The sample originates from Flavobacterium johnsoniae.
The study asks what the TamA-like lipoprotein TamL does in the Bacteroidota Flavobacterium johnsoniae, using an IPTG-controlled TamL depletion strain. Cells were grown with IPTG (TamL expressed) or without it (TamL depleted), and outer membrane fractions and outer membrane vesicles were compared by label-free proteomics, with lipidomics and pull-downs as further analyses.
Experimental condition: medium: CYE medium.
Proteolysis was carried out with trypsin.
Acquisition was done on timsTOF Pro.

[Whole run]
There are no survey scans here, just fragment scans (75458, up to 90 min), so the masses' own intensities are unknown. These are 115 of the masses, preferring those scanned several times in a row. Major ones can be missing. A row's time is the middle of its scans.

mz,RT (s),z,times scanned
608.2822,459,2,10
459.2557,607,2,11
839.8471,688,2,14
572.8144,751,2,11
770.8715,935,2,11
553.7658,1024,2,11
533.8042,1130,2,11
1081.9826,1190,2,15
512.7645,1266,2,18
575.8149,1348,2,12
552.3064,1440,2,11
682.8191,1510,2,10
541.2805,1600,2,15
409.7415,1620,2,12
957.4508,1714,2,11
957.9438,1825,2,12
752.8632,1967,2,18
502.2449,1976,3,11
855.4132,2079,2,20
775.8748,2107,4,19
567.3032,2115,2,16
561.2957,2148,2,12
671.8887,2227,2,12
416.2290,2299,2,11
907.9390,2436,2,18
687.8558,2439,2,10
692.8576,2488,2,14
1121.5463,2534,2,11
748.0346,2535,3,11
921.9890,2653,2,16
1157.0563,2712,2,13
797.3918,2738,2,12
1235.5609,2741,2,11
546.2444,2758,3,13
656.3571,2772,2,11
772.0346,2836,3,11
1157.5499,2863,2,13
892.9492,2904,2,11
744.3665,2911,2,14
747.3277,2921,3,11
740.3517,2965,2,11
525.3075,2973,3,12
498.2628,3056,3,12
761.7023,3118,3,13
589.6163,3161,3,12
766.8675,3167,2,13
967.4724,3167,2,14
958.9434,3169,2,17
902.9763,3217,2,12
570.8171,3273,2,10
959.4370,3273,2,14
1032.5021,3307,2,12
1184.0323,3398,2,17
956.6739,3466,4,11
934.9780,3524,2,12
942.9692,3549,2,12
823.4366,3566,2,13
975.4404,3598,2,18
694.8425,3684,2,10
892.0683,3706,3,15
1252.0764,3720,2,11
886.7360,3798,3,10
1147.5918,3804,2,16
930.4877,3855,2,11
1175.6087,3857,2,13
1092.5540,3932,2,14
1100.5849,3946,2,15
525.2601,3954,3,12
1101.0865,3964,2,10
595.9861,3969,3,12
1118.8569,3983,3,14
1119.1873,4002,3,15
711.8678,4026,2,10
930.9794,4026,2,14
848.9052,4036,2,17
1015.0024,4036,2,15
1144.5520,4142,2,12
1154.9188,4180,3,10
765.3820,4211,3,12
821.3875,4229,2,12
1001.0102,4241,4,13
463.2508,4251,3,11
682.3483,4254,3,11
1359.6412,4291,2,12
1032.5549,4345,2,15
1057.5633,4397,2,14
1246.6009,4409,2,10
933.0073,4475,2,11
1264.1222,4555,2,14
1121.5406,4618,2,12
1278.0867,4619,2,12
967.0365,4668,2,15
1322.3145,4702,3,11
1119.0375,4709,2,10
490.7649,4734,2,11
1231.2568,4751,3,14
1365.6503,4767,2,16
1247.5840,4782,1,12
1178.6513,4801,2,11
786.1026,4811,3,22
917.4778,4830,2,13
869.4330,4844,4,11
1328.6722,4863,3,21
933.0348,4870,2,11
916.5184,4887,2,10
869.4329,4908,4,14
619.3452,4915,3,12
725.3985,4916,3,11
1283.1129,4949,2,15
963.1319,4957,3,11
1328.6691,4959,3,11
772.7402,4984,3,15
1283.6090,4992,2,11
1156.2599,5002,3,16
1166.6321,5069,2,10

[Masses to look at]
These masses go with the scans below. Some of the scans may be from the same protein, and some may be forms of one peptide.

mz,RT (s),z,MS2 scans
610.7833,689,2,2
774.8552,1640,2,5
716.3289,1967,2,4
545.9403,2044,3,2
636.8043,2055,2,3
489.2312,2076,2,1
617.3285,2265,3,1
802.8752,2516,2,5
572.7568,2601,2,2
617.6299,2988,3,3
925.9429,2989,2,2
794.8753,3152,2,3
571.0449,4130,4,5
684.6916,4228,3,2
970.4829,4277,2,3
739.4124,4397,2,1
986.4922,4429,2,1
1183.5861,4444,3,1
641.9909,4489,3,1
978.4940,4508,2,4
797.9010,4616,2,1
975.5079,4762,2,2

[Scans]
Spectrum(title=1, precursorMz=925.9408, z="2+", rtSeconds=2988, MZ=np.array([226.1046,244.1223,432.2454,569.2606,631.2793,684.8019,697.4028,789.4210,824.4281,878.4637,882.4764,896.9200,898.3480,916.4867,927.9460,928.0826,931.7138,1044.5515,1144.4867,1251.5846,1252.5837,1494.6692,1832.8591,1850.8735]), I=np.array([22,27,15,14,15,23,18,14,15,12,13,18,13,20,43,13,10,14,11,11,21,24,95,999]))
Putative peptide: DKLNENNAEDIYDGLK [60%]
Annotation: {"y4": 432.2454, "y11": 1251.5846, "y13": 1494.6692, "parent": 1850.8735}

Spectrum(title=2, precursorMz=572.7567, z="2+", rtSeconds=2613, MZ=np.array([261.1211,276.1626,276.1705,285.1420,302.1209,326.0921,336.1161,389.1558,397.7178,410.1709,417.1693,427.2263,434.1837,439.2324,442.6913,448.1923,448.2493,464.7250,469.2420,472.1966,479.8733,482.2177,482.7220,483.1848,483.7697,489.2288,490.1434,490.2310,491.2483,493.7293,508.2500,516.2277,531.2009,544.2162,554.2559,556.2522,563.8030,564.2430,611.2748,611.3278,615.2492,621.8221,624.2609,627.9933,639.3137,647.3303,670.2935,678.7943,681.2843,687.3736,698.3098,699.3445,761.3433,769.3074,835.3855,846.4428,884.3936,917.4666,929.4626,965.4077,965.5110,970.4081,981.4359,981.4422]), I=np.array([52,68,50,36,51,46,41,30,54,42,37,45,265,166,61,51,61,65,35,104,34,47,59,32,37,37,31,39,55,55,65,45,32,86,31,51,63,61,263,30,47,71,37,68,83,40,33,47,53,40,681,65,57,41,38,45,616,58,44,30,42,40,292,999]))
Putative peptide: YPWSGDYTR [99%]
Annotation: {"y2": 276.1705, "y3": 439.2324, "y4": 554.2559, "y5": 611.2748, "y6": 698.3098, "y7": 884.3936, "y7^2": 442.6913, "y8": 981.4422, "b2": 261.1211, "b8": 970.4081, "y6-NH3": 681.2843, "y7-NH3^2": 434.1837, "y8-H2O^2": 482.2177, "b4-H2O": 516.2277, "parent-NH3^2": 564.2430, "int(GDY)": 336.1161}

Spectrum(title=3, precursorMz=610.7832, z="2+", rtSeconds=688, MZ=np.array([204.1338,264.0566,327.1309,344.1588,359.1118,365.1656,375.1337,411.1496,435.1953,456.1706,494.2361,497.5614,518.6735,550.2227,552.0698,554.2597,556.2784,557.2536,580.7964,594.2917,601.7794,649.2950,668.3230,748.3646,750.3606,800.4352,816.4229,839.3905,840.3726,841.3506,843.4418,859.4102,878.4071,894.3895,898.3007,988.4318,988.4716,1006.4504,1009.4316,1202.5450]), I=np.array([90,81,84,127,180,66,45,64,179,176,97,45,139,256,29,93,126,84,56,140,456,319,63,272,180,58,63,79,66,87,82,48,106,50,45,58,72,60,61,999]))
Putative peptide: QSQEVVDAC(+57.02)GK [99%]
Annotation: {"y2": 204.1338, "y4": 435.1953, "y5": 550.2227, "y6": 649.2950, "y7": 748.3646, "b3": 344.1588, "y8-H2O": 859.4102, "y9-NH3": 988.4318, "y9-H2O^2": 494.2361, "b3-NH3": 327.1309, "b4-NH3": 456.1706, "b5-H2O": 554.2597, "b8-H2O": 839.3905, "b8-NH3": 840.3726, "parent-H2O^2": 601.7794}

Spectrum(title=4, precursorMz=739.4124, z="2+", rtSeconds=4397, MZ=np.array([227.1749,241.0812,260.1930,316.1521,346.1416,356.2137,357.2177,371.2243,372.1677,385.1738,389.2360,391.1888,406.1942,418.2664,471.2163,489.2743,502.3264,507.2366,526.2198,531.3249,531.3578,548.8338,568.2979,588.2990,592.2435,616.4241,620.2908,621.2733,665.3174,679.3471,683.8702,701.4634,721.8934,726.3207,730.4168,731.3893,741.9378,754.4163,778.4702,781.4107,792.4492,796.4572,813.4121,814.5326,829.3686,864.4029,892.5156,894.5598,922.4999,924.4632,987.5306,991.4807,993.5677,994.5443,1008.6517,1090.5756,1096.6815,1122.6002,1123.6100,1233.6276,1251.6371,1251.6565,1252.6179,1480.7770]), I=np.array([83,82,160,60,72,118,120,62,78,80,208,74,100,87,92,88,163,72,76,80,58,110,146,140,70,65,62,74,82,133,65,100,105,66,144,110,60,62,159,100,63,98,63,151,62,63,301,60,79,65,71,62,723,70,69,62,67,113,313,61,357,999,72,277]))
Putative peptide: LIEETNYLLELK [99%]
Annotation: {"y2": 260.1930, "y3": 389.2360, "y4": 502.3264, "y6": 778.4702, "y7": 892.5156, "y8": 993.5677, "y9": 1122.6002, "y10": 1251.6371, "b2": 227.1749, "b3": 356.2137, "y3-H2O": 371.2243, "y10-H2O": 1233.6276, "b5-H2O": 568.2979, "parent-H2O^2": 730.4168}

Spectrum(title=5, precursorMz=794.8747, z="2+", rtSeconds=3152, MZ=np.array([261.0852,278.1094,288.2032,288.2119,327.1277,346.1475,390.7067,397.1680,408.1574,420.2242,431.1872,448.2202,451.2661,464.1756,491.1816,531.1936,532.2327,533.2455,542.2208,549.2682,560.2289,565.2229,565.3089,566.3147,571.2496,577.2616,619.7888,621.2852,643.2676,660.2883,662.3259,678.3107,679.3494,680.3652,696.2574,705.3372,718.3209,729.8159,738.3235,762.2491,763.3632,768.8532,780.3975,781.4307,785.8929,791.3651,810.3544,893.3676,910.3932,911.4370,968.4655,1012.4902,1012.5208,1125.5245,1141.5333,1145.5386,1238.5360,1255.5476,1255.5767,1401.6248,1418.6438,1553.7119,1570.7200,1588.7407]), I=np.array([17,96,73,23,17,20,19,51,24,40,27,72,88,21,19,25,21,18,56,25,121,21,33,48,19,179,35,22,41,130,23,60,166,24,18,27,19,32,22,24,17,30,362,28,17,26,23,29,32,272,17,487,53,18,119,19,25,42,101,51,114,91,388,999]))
Putative peptide: LGYNETMTNNYLR [99%]
Annotation: {"y2": 288.2032, "y3": 451.2661, "y4": 565.3089, "y5": 679.3494, "y6": 780.3975, "y6^2": 390.7067, "y7": 911.4370, "y8": 1012.4902, "y9": 1141.5333, "y10": 1255.5767, "y11": 1418.6438, "y12^2": 738.3235, "b4": 448.2202, "b5": 577.2616, "b6": 678.3107, "b8": 910.3932, "y5-NH3": 662.3259, "y6-NH3": 763.3632, "y10-NH3": 1238.5360, "y11-NH3": 1401.6248, "y12-NH3^2": 729.8159, "b4-NH3": 431.1872, "b5-NH3": 560.2289, "b8-NH3": 893.3676, "a4": 420.2242, "a5": 549.2682, "parent": 1588.7407, "int(GYNE)": 464.1756}

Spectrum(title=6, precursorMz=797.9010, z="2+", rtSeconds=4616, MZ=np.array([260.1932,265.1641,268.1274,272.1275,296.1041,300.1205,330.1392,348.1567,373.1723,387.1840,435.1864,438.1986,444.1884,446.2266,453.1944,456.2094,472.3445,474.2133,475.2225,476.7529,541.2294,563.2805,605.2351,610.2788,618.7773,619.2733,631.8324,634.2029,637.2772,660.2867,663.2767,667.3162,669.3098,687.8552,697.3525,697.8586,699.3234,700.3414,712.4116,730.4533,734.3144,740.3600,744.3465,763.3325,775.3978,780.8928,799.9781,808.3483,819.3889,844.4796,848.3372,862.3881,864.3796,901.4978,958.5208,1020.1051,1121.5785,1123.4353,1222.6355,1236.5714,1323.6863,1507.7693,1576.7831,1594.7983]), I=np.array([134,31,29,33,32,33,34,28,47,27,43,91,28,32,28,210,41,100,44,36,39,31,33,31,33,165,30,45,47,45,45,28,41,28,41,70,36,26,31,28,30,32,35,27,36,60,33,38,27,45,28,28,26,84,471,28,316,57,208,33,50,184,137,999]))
Putative peptide: SPSTTYGGNEELVLK [99%]
Annotation: {"y2": 260.1932, "y4": 472.3445, "y7": 844.4796, "y8": 901.4978, "y9": 958.5208, "y10": 1121.5785, "y11": 1222.6355, "y12": 1323.6863, "y14": 1507.7693, "b3": 272.1275, "b4": 373.1723, "b5": 474.2133, "b6": 637.2772, "b11": 1123.4353, "y6-H2O": 712.4116, "y13-NH3^2": 697.3525, "b5-H2O": 456.2094, "b6-H2O": 619.2733, "b9-NH3": 848.3372, "a5": 446.2266, "parent": 1594.7983, "int(PSTT)": 387.1840, "int(STTY)": 453.1944}

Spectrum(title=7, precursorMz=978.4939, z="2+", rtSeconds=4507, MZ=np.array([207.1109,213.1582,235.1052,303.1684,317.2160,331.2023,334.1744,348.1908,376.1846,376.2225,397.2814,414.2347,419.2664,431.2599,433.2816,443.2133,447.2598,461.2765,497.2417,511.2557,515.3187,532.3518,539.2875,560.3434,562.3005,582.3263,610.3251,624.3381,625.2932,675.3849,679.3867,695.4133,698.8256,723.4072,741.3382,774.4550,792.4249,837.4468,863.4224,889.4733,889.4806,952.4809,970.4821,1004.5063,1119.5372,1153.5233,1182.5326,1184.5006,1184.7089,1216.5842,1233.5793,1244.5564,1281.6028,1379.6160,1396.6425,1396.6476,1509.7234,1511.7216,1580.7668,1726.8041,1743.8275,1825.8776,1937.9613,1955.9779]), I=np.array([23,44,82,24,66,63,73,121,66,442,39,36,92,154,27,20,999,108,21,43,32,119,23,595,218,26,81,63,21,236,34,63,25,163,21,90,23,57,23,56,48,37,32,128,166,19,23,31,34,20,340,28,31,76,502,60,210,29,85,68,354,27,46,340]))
Putative peptide: VIYAIYNDDDVLMNAVK [99%]
Annotation: {"y3": 317.2160, "y4": 431.2599, "y5": 562.3005, "y6": 675.3849, "y7": 774.4550, "y8": 889.4806, "y9": 1004.5063, "y10": 1119.5372, "y11": 1233.5793, "y12": 1396.6425, "y12^2": 698.8256, "y13": 1509.7234, "y14": 1580.7668, "y15": 1743.8275, "b2": 213.1582, "b3": 376.2225, "b4": 447.2598, "b5": 560.3434, "b6": 723.4072, "b7": 837.4468, "b8": 952.4809, "b10": 1182.5326, "b11": 1281.6028, "y4-NH3": 414.2347, "y12-NH3": 1379.6160, "y15-NH3": 1726.8041, "a4": 419.2664, "a5": 532.3518, "a6": 695.4133, "parent": 1955.9779, "int(YA-CO)": 207.1109, "int(YA)": 235.1052, "int(IYA)": 348.1908, "int(DDVL)": 443.2133, "int(IYAI)": 461.2765, "int(YAIY)": 511.2557}

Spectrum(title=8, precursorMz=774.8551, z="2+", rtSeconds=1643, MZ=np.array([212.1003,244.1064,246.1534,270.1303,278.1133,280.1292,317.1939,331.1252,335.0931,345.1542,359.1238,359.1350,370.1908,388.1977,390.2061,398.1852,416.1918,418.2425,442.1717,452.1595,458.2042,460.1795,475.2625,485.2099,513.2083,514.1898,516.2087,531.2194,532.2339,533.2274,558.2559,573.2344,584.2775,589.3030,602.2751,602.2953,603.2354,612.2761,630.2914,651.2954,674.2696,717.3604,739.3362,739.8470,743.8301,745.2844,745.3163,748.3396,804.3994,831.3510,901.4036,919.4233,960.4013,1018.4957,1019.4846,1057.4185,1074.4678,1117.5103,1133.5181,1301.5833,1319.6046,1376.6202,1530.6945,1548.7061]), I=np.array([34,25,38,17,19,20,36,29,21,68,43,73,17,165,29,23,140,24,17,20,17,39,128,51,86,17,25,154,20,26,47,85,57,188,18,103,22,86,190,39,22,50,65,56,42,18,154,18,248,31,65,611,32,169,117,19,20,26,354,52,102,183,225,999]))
Putative peptide: ATGWDVDSQNGTAAR [99%]
Annotation: {"y2": 246.1534, "y3": 317.1939, "y4": 418.2425, "y5": 475.2625, "y6": 589.3030, "y7": 717.3604, "y8": 804.3994, "y9": 919.4233, "y10": 1018.4957, "y11": 1133.5181, "y12": 1319.6046, "y13": 1376.6202, "y14^2": 739.3362, "b4": 416.1918, "b5": 531.2194, "b6": 630.2914, "b7": 745.3163, "b9": 960.4013, "b10": 1074.4678, "y9-H2O": 901.4036, "y11-H2O^2": 558.2559, "y12-H2O": 1301.5833, "y12-H2O^2": 651.2954, "b3-H2O": 212.1003, "b4-H2O": 398.1852, "b5-H2O": 513.2083, "b6-H2O": 612.2761, "b10-NH3": 1057.4185, "a4": 388.1977, "a6": 602.2953, "parent": 1548.7061, "int(GW)": 244.1064, "int(DSQ)": 331.1252, "int(TGW)": 345.1542, "int(GWD)": 359.1350, "int(GWDV)": 458.2042, "int(TGWD)": 460.1795, "int(WDVD)": 516.2087}

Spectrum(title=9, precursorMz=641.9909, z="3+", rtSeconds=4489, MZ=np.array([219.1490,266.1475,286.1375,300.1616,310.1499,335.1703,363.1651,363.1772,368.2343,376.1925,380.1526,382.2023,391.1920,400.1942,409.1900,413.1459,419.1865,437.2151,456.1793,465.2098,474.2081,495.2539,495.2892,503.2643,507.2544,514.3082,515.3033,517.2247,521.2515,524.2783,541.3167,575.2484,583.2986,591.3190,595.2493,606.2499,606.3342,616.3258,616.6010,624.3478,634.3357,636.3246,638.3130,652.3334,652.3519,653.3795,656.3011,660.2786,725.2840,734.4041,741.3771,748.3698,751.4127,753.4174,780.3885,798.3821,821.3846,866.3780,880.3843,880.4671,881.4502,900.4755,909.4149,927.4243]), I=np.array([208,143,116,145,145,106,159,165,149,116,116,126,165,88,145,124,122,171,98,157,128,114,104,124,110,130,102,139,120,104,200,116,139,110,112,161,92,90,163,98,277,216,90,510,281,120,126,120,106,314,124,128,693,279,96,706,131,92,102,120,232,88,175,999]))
Putative peptide: QQAGPGLVFVEGGTFTMGK [90%]
Annotation: {"y3": 335.1703, "y5": 583.2986, "y8": 798.3821, "y9": 927.4243, "b7": 652.3334, "b8": 751.4127, "y9-H2O": 909.4149, "b3-H2O": 310.1499, "b5-NH3": 465.2098, "b6-H2O": 521.2515, "b7-H2O": 634.3357, "b9-H2O": 880.4671, "b9-NH3": 881.4502, "a3": 300.1616, "a7": 624.3478, "parent-NH3^3": 636.3246, "int(VEG)": 286.1375, "int(GGTF)": 363.1651}

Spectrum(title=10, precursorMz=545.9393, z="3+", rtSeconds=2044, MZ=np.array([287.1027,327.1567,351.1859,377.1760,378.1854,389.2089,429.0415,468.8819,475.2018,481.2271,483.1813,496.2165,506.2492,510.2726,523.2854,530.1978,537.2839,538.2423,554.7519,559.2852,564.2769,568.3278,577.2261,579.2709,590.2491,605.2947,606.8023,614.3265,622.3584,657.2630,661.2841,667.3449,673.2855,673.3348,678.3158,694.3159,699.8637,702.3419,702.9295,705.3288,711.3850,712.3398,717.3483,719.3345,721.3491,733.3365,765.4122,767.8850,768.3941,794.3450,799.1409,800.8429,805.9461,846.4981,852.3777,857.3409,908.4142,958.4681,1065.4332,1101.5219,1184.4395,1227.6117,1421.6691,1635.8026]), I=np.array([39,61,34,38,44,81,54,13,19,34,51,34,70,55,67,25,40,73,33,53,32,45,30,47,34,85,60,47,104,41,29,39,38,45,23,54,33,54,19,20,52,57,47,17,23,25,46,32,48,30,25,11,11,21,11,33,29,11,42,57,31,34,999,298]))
Putative peptide: no reliable match

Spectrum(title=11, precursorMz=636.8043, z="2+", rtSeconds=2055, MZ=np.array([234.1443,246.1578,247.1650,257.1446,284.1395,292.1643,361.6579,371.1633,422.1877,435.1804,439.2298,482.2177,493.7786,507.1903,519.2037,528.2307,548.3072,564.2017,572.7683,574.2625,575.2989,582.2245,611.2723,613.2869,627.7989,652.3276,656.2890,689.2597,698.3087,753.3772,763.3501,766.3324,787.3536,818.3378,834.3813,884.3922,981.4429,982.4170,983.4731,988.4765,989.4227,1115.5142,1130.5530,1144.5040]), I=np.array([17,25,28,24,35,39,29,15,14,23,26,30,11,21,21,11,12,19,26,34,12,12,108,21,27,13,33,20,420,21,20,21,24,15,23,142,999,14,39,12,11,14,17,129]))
Relative to scan 2, this peptide measures about 128.10 Da heavier. Recurring here: scan 2's y3, y5, y6, y7 and y8.
Putative peptide: KYPWSGDYTR [99%]
Annotation: {"y3": 439.2298, "y5": 611.2723, "y6": 698.3087, "y7": 884.3922, "y8": 981.4429, "y9": 1144.5040, "b2": 292.1643, "b4": 575.2989, "b7": 834.3813, "y8-H2O^2": 482.2177, "parent-H2O^2": 627.7989, "int(PW)": 284.1395}

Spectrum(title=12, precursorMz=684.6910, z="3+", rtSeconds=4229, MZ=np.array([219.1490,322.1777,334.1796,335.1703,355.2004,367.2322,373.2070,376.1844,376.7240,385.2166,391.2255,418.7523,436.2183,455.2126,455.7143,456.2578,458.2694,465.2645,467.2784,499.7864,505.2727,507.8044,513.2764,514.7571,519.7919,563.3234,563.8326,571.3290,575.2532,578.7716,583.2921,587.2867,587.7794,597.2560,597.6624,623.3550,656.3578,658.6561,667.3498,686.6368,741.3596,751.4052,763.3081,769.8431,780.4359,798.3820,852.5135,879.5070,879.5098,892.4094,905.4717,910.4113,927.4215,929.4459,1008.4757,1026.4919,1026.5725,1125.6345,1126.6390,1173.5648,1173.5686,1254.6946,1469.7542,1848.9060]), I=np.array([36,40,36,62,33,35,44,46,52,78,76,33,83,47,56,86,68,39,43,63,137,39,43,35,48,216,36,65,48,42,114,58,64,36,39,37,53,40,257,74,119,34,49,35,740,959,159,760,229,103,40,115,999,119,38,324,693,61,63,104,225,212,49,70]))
Relative to scan 9, this peptide measures about 128.10 Da heavier. Shared peaks include scan 9's y3, y5, y8 and y9. Shifted by that mass: scan 9's b7 to 780.4359 (b8 here), b8 to 879.5070 (b9 here).
Putative peptide: KQQAGPGLVFVEGGTFTMGK [99%]
Annotation: {"y3": 335.1703, "y4": 436.2183, "y5": 583.2921, "y7": 741.3596, "y8": 798.3820, "y9": 927.4215, "y10": 1026.4919, "y11": 1173.5648, "y11^2": 587.2867, "b3": 385.2166, "b4": 456.2578, "b5": 513.2764, "b7": 667.3498, "b7^2": 334.1796, "b8": 780.4359, "b9": 879.5070, "b10": 1026.5725, "b11": 1125.6345, "b11^2": 563.3234, "b12": 1254.6946, "b13^2": 656.3578, "b15": 1469.7542, "b18": 1848.9060, "y9-NH3": 910.4113, "y9-H2O^2": 455.2126, "y10-H2O": 1008.4757, "y11-NH3^2": 578.7716, "b10-NH3^2": 505.2727, "int(PGLV)": 367.2322, "int(FVE)": 376.1844, "b11 13C": 1126.6390}

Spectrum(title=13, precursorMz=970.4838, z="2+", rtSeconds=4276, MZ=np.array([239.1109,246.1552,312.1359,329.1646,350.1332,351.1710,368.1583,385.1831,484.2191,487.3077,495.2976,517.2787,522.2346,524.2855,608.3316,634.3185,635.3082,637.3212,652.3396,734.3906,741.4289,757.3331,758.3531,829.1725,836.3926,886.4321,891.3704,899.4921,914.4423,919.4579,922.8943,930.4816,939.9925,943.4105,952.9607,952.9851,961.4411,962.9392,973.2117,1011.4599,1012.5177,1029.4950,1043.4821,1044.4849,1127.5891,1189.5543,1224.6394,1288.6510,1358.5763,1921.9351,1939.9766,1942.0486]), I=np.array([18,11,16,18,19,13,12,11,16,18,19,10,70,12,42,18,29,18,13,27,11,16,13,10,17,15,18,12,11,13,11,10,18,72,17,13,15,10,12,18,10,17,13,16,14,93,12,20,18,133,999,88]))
Compared with scan 9, this peptide measures about 16.00 Da heavier. Shared peaks include scan 9's b7. Shifted by that mass: scan 9's y3 to 351.1710, y9 to 943.4105.
Putative peptide: QQAGPGLVFVEGGTFTM(+15.99)GK [90%]
Annotation: {"y3": 351.1710, "y9": 943.4105, "y11": 1189.5543, "b4": 385.1831, "b7": 652.3396, "b2-H2O": 239.1109, "b4-NH3": 368.1583, "b6-NH3": 522.2346, "b7-NH3": 635.3082}

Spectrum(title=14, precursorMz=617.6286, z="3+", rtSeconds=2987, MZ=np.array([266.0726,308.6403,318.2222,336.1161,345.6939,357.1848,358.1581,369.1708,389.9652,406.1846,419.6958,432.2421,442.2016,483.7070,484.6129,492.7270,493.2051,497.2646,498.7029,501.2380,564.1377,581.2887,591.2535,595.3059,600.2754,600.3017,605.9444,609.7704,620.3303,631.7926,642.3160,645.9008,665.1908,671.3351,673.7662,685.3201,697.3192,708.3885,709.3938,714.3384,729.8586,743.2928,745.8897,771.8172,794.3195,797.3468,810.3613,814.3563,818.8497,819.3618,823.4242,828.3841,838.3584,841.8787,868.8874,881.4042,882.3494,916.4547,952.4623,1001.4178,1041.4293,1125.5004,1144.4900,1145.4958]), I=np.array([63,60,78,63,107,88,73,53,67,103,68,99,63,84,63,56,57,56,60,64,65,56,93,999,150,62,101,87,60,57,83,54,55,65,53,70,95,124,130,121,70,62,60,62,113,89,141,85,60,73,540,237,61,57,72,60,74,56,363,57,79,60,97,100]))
Putative peptide: DKLNENNAEDIYDGLK [99%]
Annotation: {"y4": 432.2421, "y5": 595.3059, "y6": 708.3885, "y7": 823.4242, "y8": 952.4623, "b5": 600.3017, "b6": 714.3384, "b7": 828.3841, "y6-H2O^2": 345.6939, "b6-NH3": 697.3192, "b7-H2O": 810.3613, "b7-NH3^2": 406.1846, "b8-H2O": 881.4042, "int(YDG)": 336.1161, "int(EDI)": 358.1581}

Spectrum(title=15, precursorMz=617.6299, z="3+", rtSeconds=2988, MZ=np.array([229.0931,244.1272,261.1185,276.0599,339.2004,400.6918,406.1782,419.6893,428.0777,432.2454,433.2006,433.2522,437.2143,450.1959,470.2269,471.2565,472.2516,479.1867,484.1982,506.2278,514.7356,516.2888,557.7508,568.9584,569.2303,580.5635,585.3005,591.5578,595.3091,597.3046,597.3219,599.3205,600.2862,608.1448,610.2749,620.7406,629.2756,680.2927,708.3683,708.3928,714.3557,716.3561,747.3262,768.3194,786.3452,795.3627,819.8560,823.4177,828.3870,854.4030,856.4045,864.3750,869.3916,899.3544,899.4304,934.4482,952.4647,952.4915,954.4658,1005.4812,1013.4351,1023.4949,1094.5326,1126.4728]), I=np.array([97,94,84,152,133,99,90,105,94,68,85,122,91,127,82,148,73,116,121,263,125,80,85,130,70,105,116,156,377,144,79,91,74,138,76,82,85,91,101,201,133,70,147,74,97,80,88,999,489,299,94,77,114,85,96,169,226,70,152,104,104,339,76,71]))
The same precursor as scan 14 and at about the same time. Recurring here: that scan's b7, y4, y5, y6, y7 and y8.
Putative peptide: DKLNENNAEDIYDGLK [99%]
Annotation: {"y4": 432.2454, "y5": 595.3091, "y6": 708.3928, "y7": 823.4177, "y8": 952.4647, "y9": 1023.4949, "b2": 244.1272, "b4": 471.2565, "b7": 828.3870, "b8": 899.4304, "b9^2": 514.7356, "y8-H2O": 934.4482, "y9-H2O": 1005.4812, "b3-H2O": 339.2004, "b7-NH3^2": 406.1782, "b9-NH3^2": 506.2278, "b10-NH3": 1126.4728, "int(NN)": 229.0931}

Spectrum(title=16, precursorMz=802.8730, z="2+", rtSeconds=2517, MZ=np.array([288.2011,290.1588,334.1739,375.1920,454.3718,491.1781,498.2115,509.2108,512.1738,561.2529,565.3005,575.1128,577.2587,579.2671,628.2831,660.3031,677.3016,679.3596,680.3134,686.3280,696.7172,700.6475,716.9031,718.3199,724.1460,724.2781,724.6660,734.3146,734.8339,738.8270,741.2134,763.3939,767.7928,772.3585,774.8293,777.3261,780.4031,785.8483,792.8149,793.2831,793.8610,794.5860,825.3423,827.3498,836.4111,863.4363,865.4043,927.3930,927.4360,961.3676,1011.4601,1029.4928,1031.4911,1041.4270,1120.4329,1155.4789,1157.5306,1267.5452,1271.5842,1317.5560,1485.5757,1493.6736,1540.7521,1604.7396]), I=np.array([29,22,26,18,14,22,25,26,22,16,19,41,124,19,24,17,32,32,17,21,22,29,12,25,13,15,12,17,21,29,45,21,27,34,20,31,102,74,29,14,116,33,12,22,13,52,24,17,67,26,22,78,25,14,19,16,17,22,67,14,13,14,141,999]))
Against scan 5, the neutral mass is about 16.00 Da heavier. The peaks in common include that scan's b5, y2, y4, y5 and y6. Moved by the same mass: that scan's y7 to 927.4360, y9 to 1157.5306, y10 to 1271.5842.
Putative peptide: LGYNETM(+15.99)TNNYLR [99%]
Annotation: {"y2": 288.2011, "y4": 565.3005, "y5": 679.3596, "y6": 780.4031, "y7": 927.4360, "y9": 1157.5306, "y9^2": 579.2671, "y10": 1271.5842, "b3": 334.1739, "b5": 577.2587, "b7": 825.3423, "b11": 1317.5560, "y7-CH4SO": 863.4363, "y8-NH3": 1011.4601, "b6-H2O": 660.3031, "parent-H2O^2": 793.8610, "parent": 1604.7396}

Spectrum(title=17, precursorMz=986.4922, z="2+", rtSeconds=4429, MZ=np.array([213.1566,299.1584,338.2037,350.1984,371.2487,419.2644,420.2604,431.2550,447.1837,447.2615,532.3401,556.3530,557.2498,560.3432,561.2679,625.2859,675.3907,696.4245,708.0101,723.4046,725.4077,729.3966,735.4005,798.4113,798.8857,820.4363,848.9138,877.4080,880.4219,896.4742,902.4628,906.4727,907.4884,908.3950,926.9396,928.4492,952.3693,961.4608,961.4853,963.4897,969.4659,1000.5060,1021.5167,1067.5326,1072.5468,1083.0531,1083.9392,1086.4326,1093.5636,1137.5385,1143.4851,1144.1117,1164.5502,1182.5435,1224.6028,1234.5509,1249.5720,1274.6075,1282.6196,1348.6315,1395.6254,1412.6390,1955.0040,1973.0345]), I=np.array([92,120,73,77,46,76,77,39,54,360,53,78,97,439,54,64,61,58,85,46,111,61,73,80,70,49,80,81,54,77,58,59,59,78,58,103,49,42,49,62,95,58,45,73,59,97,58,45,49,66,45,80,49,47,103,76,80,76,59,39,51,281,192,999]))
Relative to scan 7, this peptide measures about 16.00 Da heavier. The peaks in common include scan 7's b2, b4, b5, b6, b10 and y4. Moved by the same mass: that scan's y11 to 1249.5720, y12 to 1412.6390.
Putative peptide: VIYAIYNDDDVLM(+15.99)NAVK [90%]
Annotation: {"y4": 431.2550, "y11": 1249.5720, "y11^2": 625.2859, "y12": 1412.6390, "y14^2": 798.8857, "y15^2": 880.4219, "b2": 213.1566, "b4": 447.2615, "b5": 560.3432, "b6": 723.4046, "b10": 1182.5435, "y5-NH3": 561.2679, "y12-CH4SO": 1348.6315, "y12-NH3": 1395.6254, "y16-NH3^2": 928.4492, "b7-NH3": 820.4363, "a4": 419.2644}

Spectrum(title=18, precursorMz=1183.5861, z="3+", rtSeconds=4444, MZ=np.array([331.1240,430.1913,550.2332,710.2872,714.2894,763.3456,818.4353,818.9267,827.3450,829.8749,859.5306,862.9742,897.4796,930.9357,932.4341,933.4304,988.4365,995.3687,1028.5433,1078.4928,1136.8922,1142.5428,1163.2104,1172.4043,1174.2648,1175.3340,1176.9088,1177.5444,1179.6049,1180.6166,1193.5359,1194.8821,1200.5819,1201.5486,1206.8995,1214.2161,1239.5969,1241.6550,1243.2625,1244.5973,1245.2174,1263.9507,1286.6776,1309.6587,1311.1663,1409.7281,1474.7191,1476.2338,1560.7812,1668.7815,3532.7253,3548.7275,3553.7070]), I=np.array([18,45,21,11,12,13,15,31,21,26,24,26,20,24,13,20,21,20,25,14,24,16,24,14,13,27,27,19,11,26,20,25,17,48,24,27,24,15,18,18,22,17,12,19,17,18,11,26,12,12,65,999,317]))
Putative peptide: TNDVTAESLFNTEAYVASPSTTYGGNEELVLKK [90%]
Annotation: {"y15^2": 818.4353, "y17^2": 897.4796, "y19^2": 1028.5433, "y24^2": 1309.6587, "y26^2": 1409.7281, "b3": 331.1240, "b4": 430.1913, "b10": 1078.4928, "b7-NH3": 714.2894, "parent": 3548.7275}

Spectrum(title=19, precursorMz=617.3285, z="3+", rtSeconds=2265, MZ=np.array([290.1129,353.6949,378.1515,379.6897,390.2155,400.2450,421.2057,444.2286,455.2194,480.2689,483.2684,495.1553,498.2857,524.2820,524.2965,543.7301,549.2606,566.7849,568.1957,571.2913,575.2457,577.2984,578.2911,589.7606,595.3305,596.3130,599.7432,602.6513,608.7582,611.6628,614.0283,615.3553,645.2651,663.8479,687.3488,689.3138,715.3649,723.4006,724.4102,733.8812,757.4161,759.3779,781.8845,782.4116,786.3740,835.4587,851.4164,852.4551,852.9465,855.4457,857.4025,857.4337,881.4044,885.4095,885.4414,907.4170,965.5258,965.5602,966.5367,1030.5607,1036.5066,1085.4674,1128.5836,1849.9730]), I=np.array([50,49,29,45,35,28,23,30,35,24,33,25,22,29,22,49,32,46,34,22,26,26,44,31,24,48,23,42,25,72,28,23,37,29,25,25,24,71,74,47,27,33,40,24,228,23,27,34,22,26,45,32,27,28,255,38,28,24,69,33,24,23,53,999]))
Putative peptide: TDRVNEAVLEKN(+0.98)GYLK [60%]
Annotation: {"y6": 723.4006, "y7": 852.4551, "y8": 965.5258, "y8^2": 483.2684, "b7": 786.3740, "b8": 885.4414, "y6-NH3^2": 353.6949, "y9-NH3^2": 524.2965, "b4-NH3": 455.2194, "parent": 1849.9730}

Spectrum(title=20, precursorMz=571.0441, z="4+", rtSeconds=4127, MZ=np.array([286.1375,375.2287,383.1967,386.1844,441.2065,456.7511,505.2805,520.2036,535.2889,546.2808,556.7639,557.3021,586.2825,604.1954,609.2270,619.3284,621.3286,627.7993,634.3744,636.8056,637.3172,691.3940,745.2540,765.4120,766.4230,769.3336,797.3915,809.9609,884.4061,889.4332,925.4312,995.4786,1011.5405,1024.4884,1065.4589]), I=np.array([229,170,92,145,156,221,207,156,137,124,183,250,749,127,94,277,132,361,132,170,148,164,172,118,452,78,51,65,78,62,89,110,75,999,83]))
Putative peptide: AAHHHIEEVFTPFPVHGLDK [90%]
Annotation: {"y3": 375.2287, "y7": 765.4120, "y8^2": 456.7511, "y9^2": 505.2805, "b8": 925.4312, "b9": 1024.4884, "b10^2": 586.2825, "b11^2": 636.8056, "b11-H2O^2": 627.7993, "int(GLD)": 286.1375}

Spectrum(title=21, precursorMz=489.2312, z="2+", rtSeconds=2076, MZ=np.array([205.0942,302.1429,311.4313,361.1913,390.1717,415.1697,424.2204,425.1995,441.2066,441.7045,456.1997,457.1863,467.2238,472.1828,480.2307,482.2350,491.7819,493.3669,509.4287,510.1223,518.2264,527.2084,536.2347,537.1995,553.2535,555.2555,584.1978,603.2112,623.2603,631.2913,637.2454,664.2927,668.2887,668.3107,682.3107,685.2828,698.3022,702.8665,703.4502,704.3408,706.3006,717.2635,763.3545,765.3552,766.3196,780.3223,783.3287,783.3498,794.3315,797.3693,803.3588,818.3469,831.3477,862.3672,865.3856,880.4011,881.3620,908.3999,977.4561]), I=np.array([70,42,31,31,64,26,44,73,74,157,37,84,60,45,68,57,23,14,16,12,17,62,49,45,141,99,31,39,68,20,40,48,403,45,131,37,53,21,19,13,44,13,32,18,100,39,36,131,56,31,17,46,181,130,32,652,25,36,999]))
Putative peptide: PPTEENYK [99%]
Annotation: {"y3": 424.2204, "y4": 553.2535, "y5": 682.3107, "y6": 783.3498, "y7": 880.4011, "b4": 425.1995, "b6": 668.2887, "b7": 831.3477, "y5-H2O": 664.2927, "y6-H2O": 765.3552, "y6-NH3": 766.3196, "b5-H2O": 536.2347, "a7": 803.3588, "parent-H2O^2": 480.2307, "parent": 977.4561}

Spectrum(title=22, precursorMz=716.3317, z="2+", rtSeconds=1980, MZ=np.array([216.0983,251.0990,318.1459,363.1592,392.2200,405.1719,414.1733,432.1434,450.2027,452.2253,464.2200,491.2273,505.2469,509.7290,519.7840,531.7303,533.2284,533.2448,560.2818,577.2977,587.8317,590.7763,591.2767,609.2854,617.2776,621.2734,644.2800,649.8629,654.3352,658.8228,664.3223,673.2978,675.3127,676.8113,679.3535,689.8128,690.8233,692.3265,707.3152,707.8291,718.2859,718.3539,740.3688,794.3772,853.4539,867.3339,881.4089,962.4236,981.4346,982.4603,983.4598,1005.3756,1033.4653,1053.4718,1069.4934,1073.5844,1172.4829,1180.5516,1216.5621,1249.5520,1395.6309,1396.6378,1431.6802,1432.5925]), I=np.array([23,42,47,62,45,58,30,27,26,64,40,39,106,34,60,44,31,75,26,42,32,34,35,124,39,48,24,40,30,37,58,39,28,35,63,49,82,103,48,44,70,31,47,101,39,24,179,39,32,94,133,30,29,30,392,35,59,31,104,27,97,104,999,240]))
Putative peptide: TNFSTSDNINYR [99%]
Annotation: {"y3": 452.2253, "y5": 679.3535, "y6": 794.3772, "y7": 881.4089, "y8": 982.4603, "y9": 1069.4934, "y10": 1216.5621, "b2": 216.0983, "b4": 450.2027, "b9-H2O": 962.4236}

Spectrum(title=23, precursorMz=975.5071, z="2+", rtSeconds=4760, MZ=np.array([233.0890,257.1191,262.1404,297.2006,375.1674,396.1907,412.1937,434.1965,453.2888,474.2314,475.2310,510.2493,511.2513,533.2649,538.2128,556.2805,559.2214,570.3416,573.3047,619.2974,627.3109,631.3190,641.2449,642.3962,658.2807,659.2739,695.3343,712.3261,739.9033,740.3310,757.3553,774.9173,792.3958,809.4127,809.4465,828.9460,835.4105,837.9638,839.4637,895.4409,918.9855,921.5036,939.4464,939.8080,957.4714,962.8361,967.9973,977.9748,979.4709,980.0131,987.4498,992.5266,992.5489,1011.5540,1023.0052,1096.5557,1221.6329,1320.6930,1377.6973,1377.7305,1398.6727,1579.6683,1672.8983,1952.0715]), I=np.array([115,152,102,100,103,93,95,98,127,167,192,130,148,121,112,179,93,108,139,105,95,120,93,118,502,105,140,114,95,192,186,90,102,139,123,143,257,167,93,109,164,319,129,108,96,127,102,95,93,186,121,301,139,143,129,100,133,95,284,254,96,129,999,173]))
Putative peptide: NYPVVGVNWIQAVEFSK [99%]
Annotation: {"y4": 510.2493, "y8": 921.5036, "y10": 1221.6329, "y11": 1320.6930, "y12": 1377.7305, "y15": 1672.8983, "b3": 375.1674, "b4": 474.2314, "b5": 573.3047, "b5-NH3": 556.2805}

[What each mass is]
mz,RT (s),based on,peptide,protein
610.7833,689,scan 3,QSQEVVDAC(+57.02)GK,Protein kinase domain-containing protein (A5FNW3)
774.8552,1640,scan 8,ATGWDVDSQNGTAAR,gldJ
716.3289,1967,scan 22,TNFSTSDNINYR,gldJ
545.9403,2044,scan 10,unknown,-
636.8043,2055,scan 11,KYPWSGDYTR,gldJ
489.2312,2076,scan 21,PPTEENYK,gldJ
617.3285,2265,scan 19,TDRVNEAVLEKN(+0.98)GYLK (uncertain),"gldJ, if the peptide is right"
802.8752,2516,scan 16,LGYNETM(+15.99)TNNYLR,gldJ
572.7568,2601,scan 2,YPWSGDYTR,gldJ
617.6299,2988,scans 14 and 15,DKLNENNAEDIYDGLK,Protein kinase domain-containing protein (A5FNW3)
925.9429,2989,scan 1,DKLNENNAEDIYDGLK (uncertain),"Protein kinase domain-containing protein (A5FNW3), if the peptide is right"
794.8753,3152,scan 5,LGYNETMTNNYLR,gldJ
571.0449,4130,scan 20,AAHHHIEEVFTPFPVHGLDK,Quinol:cytochrome c oxidoreductase membrane protein (A0A1M5G713)
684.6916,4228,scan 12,KQQAGPGLVFVEGGTFTMGK,gldJ
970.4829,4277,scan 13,QQAGPGLVFVEGGTFTM(+15.99)GK,gldJ
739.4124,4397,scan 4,LIEETNYLLELK,Protein kinase domain-containing protein (A5FNW3)
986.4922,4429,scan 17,VIYAIYNDDDVLM(+15.99)NAVK,Quinol:cytochrome c oxidoreductase membrane protein (A0A1M5G713)
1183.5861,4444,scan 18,TNDVTAESLFNTEAYVASPSTTYGGNEELVLKK,gldJ
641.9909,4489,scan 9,QQAGPGLVFVEGGTFTMGK,gldJ
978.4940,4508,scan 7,VIYAIYNDDDVLMNAVK,Quinol:cytochrome c oxidoreductase membrane protein (A0A1M5G713)
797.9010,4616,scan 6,SPSTTYGGNEELVLK,gldJ
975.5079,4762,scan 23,NYPVVGVNWIQAVEFSK,gldJ

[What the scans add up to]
- Scans 2, 5, 6, 8, 9, 11, 12, 13, 16, 18, 21, 22 and 23: 11 peptides of GldJ (gldJ, Q8KRM8). These scans cover residues 36-50, 55-74, 119-126, 143-155, 161-177, 200-232, 295-304 and 438-449 of its 561 residues. Scan 19 may belong here too.
- Scans 3, 4, 14 and 15: 3 peptides of Protein kinase domain-containing protein (Fjoh_0062, A5FNW3). These scans cover residues 45-60 and 191-213 of its 434 residues. Scan 1 may belong here too.
- Scans 7, 17 and 20: 2 peptides of Quinol:cytochrome c oxidoreductase membrane protein (SAMN05444388_101278, A0A1M5G713). These scans cover residues 5-21 and 25-44 of its 174 residues.